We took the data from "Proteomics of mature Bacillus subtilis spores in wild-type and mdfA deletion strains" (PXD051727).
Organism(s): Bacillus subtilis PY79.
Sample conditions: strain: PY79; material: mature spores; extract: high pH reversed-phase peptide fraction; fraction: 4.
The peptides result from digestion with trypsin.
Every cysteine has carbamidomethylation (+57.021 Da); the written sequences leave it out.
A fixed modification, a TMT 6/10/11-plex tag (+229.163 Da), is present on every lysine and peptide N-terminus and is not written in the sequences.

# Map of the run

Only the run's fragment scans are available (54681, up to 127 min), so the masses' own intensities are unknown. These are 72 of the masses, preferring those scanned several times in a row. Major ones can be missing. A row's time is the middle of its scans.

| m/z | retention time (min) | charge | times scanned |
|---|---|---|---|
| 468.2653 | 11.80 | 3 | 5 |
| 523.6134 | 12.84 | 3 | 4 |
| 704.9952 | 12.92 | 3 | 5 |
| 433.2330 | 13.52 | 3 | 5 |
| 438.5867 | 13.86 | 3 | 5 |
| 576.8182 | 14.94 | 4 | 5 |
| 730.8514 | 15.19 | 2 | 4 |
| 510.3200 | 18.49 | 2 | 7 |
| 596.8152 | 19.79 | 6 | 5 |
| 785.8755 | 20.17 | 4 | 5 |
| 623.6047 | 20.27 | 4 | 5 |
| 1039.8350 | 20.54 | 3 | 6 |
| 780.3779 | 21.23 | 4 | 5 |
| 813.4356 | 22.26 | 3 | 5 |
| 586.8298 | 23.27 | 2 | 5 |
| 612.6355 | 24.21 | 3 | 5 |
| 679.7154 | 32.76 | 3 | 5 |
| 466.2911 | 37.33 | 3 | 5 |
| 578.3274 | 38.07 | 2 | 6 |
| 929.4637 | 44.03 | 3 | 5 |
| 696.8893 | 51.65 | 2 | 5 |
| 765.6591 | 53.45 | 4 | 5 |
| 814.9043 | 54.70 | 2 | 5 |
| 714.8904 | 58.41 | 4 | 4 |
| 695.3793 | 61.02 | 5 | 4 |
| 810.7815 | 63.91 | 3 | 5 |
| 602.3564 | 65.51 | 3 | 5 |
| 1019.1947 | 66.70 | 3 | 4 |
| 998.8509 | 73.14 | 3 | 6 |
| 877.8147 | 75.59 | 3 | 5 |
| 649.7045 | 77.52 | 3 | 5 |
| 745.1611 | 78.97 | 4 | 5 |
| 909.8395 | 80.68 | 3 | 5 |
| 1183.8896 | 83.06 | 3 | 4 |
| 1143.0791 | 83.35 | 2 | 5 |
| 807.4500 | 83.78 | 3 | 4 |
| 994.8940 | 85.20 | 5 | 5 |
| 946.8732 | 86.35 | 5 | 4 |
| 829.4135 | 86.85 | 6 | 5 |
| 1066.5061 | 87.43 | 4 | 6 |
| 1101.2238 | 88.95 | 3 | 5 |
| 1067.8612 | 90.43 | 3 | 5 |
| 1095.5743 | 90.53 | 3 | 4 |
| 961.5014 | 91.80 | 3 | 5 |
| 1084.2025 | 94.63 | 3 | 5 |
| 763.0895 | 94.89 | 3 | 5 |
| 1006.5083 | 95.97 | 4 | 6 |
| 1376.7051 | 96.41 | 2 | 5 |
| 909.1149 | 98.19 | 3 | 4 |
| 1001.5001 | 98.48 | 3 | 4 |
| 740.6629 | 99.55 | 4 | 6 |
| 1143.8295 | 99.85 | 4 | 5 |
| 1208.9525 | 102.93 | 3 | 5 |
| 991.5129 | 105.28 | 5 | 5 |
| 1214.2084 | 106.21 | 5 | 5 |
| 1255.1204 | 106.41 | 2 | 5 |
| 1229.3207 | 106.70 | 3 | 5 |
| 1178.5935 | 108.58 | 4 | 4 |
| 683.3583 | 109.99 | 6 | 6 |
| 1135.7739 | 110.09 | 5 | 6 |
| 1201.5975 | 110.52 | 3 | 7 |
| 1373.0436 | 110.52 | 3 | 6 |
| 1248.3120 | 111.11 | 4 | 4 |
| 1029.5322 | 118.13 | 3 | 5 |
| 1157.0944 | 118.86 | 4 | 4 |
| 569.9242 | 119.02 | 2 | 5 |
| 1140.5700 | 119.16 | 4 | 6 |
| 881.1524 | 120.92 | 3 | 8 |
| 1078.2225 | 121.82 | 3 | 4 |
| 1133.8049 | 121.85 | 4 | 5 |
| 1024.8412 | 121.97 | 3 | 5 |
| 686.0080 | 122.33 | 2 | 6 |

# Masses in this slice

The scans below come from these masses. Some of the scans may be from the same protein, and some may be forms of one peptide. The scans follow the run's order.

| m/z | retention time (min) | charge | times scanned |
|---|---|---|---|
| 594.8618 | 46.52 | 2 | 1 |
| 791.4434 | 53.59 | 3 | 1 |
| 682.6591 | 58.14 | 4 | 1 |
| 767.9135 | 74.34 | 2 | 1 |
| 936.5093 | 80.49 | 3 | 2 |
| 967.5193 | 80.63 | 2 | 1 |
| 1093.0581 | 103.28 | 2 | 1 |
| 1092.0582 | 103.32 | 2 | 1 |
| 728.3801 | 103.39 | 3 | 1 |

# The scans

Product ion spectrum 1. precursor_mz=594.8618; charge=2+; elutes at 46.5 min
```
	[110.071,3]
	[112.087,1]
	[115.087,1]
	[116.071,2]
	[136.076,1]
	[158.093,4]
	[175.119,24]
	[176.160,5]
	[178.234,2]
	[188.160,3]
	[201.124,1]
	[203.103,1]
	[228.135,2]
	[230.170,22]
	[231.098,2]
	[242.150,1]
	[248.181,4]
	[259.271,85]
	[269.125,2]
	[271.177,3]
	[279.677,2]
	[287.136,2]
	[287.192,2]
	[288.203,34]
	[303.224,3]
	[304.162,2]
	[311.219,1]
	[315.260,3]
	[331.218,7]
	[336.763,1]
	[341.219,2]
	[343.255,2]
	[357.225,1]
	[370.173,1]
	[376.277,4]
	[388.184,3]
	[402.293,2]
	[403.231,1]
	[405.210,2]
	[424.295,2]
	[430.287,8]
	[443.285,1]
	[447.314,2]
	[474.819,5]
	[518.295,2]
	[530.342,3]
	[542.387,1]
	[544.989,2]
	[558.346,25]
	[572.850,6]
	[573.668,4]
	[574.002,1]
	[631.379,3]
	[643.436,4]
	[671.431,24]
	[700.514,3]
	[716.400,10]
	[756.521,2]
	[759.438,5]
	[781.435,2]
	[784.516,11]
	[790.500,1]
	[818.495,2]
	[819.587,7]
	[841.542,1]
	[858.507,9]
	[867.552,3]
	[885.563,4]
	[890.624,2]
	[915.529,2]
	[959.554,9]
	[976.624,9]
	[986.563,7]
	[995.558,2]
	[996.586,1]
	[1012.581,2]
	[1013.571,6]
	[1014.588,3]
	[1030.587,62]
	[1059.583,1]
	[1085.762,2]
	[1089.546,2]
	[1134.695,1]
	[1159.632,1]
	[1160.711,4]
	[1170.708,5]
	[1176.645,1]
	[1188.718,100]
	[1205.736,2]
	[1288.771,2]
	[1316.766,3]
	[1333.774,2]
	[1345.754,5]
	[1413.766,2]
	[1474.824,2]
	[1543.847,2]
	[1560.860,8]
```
Assignment: TVQLLTER - high
Source protein: Uncharacterized protein YabN (yabN, P37556)
Peak identities:
ion	m/z
p+	1188.718
b3+	558.346
y1+	175.119
b4+	671.431
cleaved tag	230.170
b5+	784.516
y7+	858.507
b2+	430.287
b1+	331.218
y6+	759.438
a4+	643.436
b6+	885.563
y1-NH3+	158.093
y5+	631.379
y3-NH3+	388.184
a1+	303.224
b6-H2O+	867.552
a2+	402.293
y4+	518.295
a5+	756.521
y3+	405.210
y2-NH3+	287.136
y2+	304.162
internal VQL	341.219
imm(R-NH3)	112.087
b7-H2O+	996.586

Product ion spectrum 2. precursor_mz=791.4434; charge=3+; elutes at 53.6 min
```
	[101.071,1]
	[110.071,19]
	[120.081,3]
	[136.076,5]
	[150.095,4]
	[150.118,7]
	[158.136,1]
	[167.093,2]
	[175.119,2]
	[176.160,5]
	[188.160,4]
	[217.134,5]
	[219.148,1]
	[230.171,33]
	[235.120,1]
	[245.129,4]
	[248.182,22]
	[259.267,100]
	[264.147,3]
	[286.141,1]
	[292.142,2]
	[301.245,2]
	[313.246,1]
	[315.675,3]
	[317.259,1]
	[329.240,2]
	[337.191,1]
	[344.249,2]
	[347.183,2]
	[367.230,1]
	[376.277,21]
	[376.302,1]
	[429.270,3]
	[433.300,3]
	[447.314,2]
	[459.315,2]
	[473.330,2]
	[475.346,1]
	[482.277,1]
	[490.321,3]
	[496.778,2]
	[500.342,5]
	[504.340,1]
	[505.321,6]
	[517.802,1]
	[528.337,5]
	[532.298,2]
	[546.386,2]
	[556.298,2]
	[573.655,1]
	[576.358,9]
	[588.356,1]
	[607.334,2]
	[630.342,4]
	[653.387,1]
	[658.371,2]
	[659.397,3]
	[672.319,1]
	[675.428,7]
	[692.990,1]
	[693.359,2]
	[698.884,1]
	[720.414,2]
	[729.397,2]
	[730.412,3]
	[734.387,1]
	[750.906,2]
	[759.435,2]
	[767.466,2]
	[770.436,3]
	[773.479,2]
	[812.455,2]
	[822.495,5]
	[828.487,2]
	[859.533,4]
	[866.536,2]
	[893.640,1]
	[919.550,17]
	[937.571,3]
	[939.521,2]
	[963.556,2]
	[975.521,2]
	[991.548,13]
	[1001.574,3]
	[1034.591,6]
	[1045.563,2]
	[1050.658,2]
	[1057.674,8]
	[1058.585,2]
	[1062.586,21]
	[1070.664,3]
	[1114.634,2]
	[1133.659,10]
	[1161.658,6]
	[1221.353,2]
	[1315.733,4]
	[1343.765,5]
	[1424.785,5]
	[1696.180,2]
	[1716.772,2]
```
Assignment: REDVVYAVPGHPFVAEK selected as M+1 - high
Source protein: Uncharacterized protein YabN (yabN, P37556)
Peak identities:
ion	m/z
cleaved tag	230.171
b7+	1062.586
y1+	376.277
imm(H)	110.071
y6+	919.550
b6+	991.548
a8+	1133.659
y3+	576.358
y4+	675.428
b8+	1161.658
a7+	1034.591
y2+	505.321
y5+	822.495
imm(Y)	136.076
b10+	1315.733
b3+	630.342
b3++	315.675
imm(F)	120.081
internal PGH	292.142
b7-NH3+	1045.563
a6+	963.556
b10++	658.371
b5+	828.487

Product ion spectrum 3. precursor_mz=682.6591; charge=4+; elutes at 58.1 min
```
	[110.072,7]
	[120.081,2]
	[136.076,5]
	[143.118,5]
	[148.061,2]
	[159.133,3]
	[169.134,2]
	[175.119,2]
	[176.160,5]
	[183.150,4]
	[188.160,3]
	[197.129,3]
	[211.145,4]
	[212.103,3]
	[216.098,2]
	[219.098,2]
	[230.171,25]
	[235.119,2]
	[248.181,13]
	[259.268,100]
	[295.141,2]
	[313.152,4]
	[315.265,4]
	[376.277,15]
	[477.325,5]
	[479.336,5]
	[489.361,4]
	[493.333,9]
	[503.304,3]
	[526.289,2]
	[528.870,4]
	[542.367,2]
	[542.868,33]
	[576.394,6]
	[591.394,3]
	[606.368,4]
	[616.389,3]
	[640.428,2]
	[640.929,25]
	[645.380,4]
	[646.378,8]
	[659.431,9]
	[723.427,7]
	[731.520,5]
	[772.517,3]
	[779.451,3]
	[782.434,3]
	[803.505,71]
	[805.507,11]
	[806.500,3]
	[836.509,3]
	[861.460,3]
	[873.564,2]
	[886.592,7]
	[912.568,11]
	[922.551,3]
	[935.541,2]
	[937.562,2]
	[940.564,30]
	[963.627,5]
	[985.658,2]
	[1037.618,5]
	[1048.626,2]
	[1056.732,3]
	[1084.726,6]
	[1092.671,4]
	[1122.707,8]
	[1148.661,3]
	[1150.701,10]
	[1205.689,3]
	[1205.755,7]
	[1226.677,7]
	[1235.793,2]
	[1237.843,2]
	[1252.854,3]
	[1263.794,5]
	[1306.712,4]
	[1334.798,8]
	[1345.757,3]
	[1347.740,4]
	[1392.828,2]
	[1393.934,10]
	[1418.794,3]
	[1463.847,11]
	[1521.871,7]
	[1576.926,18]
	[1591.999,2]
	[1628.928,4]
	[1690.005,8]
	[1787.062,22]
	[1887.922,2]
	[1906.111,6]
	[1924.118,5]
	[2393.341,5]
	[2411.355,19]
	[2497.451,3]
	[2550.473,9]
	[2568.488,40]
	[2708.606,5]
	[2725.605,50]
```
Assignment: TKDHPLIEELEKETK selected as M+1 - high
Source protein: Uncharacterized protein YabN (yabN, P37556)
Peak identities:
ion	m/z
b3+	803.505
b4+	940.564
cleaved tag	230.171
y11+	1787.062
y9+	1576.926
y1+	376.277
y8+	1463.847
a4+	912.568
b6+	1150.701
a6+	1122.707
y10+	1690.005
y7+	1334.798
b9+	1521.871
y6+	1205.755
imm(H)	110.072
y12-H2O+	1906.111
y4+	963.627
b5+	1037.618
b7+	1263.794
y12+	1924.118
y2+	477.325
y3+	606.368
y5+	1092.671
b4-H2O+	922.551
y10-H2O++	836.509
b8+	1392.828
a7+	1235.793

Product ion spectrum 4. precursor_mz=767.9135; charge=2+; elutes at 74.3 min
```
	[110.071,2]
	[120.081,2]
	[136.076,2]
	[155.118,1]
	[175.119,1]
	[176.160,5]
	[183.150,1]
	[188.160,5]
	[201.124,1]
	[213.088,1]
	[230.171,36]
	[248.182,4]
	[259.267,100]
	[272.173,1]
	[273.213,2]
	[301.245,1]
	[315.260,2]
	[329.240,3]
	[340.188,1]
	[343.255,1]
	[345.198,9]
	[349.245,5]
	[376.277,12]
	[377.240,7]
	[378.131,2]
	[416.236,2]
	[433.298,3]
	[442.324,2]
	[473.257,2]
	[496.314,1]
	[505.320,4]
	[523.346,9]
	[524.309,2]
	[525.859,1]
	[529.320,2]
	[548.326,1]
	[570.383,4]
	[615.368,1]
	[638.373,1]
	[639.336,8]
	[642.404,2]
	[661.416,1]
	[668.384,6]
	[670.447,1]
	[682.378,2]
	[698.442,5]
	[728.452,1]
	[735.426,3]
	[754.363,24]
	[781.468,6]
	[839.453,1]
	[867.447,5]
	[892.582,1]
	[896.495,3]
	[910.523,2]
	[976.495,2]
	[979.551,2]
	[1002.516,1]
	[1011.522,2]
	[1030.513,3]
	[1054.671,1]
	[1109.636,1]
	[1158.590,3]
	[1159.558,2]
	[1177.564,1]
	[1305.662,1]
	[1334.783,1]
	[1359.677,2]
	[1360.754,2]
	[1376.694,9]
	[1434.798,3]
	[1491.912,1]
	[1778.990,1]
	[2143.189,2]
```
Assignment: FFDDIYEK - high
Source protein: Uncharacterized protein YabN (yabN, P37556)
Peak identities:
ion	m/z
cleaved tag	230.171
b4+	754.363
y1+	376.277
b3+	639.336
b1+	377.240
y3+	668.384
y4+	781.468
b5+	867.447
a1+	349.245
y2+	505.320
y5+	896.495
b6+	1030.513
y7+	1158.590
b7+	1159.558
y6+	1011.522
b2+	524.309
internal FDD	378.131
imm(Y)	136.076
imm(F)	120.081
a6+	1002.516
a2+	496.314
a5+	839.453

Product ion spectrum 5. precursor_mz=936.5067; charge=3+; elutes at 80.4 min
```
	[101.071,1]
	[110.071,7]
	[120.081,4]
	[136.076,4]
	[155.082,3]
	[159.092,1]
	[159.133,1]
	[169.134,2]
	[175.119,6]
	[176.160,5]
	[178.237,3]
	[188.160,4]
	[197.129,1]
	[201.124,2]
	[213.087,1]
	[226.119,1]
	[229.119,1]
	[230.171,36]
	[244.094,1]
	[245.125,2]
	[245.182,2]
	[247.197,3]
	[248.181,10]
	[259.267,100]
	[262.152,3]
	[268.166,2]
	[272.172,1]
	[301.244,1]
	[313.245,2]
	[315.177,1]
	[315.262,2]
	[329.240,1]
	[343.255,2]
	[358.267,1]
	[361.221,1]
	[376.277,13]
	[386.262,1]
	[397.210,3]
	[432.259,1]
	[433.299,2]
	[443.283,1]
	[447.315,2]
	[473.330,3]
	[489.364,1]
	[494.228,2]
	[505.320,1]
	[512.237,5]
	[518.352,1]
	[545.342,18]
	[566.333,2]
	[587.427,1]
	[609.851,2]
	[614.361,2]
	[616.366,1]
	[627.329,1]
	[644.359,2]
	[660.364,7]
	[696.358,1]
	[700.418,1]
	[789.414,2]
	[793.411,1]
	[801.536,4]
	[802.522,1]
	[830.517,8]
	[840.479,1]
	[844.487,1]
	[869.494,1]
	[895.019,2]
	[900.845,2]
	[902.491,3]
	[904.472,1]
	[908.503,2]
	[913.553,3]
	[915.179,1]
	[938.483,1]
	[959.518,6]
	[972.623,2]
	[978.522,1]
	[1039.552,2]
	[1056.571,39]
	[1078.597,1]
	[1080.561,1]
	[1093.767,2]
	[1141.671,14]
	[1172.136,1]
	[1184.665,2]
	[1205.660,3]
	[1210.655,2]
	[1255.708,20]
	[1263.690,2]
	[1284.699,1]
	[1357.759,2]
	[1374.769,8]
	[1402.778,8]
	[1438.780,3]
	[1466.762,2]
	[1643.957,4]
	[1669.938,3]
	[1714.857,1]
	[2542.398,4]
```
Assignment: unidentified

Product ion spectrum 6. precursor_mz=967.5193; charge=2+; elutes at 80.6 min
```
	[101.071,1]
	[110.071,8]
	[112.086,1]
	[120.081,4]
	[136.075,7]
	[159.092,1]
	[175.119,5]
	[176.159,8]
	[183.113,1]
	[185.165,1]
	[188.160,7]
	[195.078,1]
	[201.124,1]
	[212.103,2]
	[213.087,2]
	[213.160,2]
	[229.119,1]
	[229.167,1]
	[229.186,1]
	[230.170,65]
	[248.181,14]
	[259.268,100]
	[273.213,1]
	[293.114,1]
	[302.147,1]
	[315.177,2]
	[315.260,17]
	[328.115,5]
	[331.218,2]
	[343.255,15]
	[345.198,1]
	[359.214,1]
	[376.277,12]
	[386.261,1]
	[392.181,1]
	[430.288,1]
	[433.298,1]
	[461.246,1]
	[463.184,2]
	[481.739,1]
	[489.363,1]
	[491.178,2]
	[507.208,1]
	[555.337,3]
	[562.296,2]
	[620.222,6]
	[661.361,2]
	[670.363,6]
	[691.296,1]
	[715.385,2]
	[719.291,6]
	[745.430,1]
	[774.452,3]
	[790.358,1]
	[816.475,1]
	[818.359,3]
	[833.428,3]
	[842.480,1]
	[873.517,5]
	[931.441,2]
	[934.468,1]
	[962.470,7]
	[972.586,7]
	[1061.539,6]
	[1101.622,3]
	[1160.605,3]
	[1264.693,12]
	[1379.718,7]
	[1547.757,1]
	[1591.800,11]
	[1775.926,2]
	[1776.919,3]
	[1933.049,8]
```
Assignment: LPDDYEVVIVTAAGSR - fairly high
Source protein: Uncharacterized protein YabN (yabN, P37556)
Peak identities:
ion	m/z
cleaved tag	230.170
a1+	315.260
b1+	343.255
y12+	1264.693
y15+	1591.800
imm(Y)	136.075
b6+	962.470
y10+	972.586
y13+	1379.718
internal PDDYE	620.222
b7+	1061.539
b4+	670.363
internal PDDYEV	719.291
internal PDD	328.115
y1+	175.119
y9+	873.517
b3+	555.337
b5+	833.428
b8+	1160.605
y8+	774.452
y11+	1101.622
internal PDDY	491.178
y7+	661.361
y6+	562.296
y3-NH3+	302.147
internal YEV	392.181
y5+	461.246
imm(R-NH3)	112.086
a6+	934.468
internal DYEV	507.208

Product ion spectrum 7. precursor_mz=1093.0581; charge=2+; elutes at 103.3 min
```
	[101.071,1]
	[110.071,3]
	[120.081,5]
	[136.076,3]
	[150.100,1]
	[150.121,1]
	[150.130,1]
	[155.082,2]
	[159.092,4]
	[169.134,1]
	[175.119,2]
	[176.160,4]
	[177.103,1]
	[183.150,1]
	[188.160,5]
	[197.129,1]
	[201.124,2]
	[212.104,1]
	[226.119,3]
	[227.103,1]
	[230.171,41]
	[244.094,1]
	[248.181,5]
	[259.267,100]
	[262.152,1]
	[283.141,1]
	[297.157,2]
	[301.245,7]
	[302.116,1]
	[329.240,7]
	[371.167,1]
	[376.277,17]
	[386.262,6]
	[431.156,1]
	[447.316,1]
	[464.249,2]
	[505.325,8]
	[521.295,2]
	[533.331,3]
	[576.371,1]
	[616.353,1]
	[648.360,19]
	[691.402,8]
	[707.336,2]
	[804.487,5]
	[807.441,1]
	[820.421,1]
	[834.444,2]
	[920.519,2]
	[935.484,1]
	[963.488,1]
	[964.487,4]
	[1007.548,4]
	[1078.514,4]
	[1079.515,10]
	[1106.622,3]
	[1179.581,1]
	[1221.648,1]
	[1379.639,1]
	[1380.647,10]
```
Assignment: VGFDWEDVSDIWEK selected as M+2 - high
Source protein: Uncharacterized protein YabN (yabN, P37556)
Peak identities:
ion	m/z
cleaved tag	230.171
b4+	648.360
y1+	376.277
b7+ isotope	1079.515
b10+ isotope	1380.647
y3+	691.402
y2+	505.325
a1+	301.245
b1+	329.240
b2+	386.262
y4+	804.487
imm(F)	120.081
b7+	1078.514
imm(W)	159.092
b6+ isotope	964.487
b3+	533.331
b5+	834.444
b6+	963.488
a6+	935.484
internal DWE	431.156
b10+	1379.639

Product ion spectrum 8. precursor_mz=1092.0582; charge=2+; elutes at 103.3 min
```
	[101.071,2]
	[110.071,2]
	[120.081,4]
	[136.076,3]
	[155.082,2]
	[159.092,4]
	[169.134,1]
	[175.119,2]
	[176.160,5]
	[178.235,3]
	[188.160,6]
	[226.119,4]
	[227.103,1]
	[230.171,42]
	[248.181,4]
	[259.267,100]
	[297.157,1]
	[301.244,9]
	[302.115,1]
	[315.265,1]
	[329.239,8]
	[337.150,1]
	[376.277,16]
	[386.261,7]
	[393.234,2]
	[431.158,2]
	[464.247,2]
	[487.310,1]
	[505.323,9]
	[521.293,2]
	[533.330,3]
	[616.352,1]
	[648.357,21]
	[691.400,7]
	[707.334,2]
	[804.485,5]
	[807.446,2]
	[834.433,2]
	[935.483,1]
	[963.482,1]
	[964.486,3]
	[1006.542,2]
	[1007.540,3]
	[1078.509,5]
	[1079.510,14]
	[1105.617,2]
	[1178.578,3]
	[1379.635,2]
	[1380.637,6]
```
Assignment: VGFDWEDVSDIWEK - high
Source protein: Uncharacterized protein YabN (yabN, P37556)
Peak identities:
ion	m/z
cleaved tag	230.171
b4+	648.357
y1+	376.277
a1+	301.244
y2+	505.323
b1+	329.239
y3+	691.400
b2+	386.261
b7+	1078.509
y4+	804.485
imm(F)	120.081
imm(W)	159.092
b3+	533.330
b10+	1379.635
b5+	834.433
y6+	1006.542
y7+	1105.617
internal DWE	431.158
a6+	935.483
y2-H2O+	487.310
b6+	963.482

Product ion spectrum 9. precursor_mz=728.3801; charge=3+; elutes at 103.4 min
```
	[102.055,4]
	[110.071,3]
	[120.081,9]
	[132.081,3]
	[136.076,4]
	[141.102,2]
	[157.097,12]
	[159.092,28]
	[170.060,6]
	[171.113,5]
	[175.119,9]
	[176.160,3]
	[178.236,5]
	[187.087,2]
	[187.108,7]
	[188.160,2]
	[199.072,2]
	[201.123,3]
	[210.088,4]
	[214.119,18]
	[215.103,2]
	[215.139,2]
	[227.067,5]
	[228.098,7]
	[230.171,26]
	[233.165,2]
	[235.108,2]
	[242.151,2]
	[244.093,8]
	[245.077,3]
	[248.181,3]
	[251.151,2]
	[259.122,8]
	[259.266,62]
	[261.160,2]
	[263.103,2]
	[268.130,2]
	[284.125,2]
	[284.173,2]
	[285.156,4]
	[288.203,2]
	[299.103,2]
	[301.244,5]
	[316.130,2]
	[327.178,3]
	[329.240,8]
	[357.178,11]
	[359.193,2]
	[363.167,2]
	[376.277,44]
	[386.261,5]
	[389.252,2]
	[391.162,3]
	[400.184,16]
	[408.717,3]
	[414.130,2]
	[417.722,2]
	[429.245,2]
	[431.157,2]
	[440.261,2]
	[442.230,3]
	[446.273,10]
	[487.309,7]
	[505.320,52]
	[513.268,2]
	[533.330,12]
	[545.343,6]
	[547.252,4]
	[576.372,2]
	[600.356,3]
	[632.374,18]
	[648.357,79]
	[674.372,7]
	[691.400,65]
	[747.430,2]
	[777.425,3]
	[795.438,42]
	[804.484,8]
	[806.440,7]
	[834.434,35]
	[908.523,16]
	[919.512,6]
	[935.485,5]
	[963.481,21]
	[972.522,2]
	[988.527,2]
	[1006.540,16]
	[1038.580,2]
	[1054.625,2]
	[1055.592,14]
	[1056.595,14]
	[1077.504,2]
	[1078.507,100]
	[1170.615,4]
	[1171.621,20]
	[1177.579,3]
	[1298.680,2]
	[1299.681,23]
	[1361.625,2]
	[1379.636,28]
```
The same neutral mass as scan 8, at another charge and at about the same time. Recurring here: scan 8's b6+, b7+, b10+, y1+, y2+, y3+, y4+ and y6+.
Assignment: VGFDWEDVSDIWEK - fairly high
Source protein: Uncharacterized protein YabN (yabN, P37556)
Peak identities:
ion	m/z
b7+	1078.507
b4+	648.357
y3+	691.400
y2+	505.320
y1+	376.277
b5+	834.434
imm(W)	159.092
b10+	1379.636
cleaved tag	230.171
b6+	963.481
y6+	1006.540
b3+	533.330
imm(F)	120.081
b1+	329.240
y4+	804.484
y2-H2O+	487.309
internal VS	187.108
y3-NH3+	674.372
a5+	806.440
y5+	919.512
a6+	935.485
a1+	301.244
b2+	386.261
internal ED-H2O	227.067
imm(E)	102.055
internal ED	245.077
b8+	1177.579
internal DWE	431.157
internal DV	215.103
internal WE	316.130
internal FD-CO	235.108
b10-H2O+	1361.625
internal FD	263.103
y6-H2O+	988.527

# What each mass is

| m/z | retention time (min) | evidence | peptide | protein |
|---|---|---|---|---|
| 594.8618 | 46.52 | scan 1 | TVQLLTER | yabN |
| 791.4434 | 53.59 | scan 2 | REDVVYAVPGHPFVAEK selected as M+1 | yabN |
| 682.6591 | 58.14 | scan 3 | TKDHPLIEELEKETK selected as M+1 | yabN |
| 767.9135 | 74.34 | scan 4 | FFDDIYEK | yabN |
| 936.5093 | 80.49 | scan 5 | unknown | - |
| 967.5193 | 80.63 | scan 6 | LPDDYEVVIVTAAGSR | yabN |
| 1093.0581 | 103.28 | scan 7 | VGFDWEDVSDIWEK selected as M+2 | yabN |
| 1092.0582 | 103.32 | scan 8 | VGFDWEDVSDIWEK | yabN |
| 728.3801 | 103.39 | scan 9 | VGFDWEDVSDIWEK | yabN |

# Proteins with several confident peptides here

- Scans 1, 2, 3, 4, 6, 7, 8 and 9: 6 peptides of Uncharacterized protein YabN (yabN, P37556). These scans cover residues 36-50, 54-61, 82-106, 179-194 and 382-395 of its 489 residues.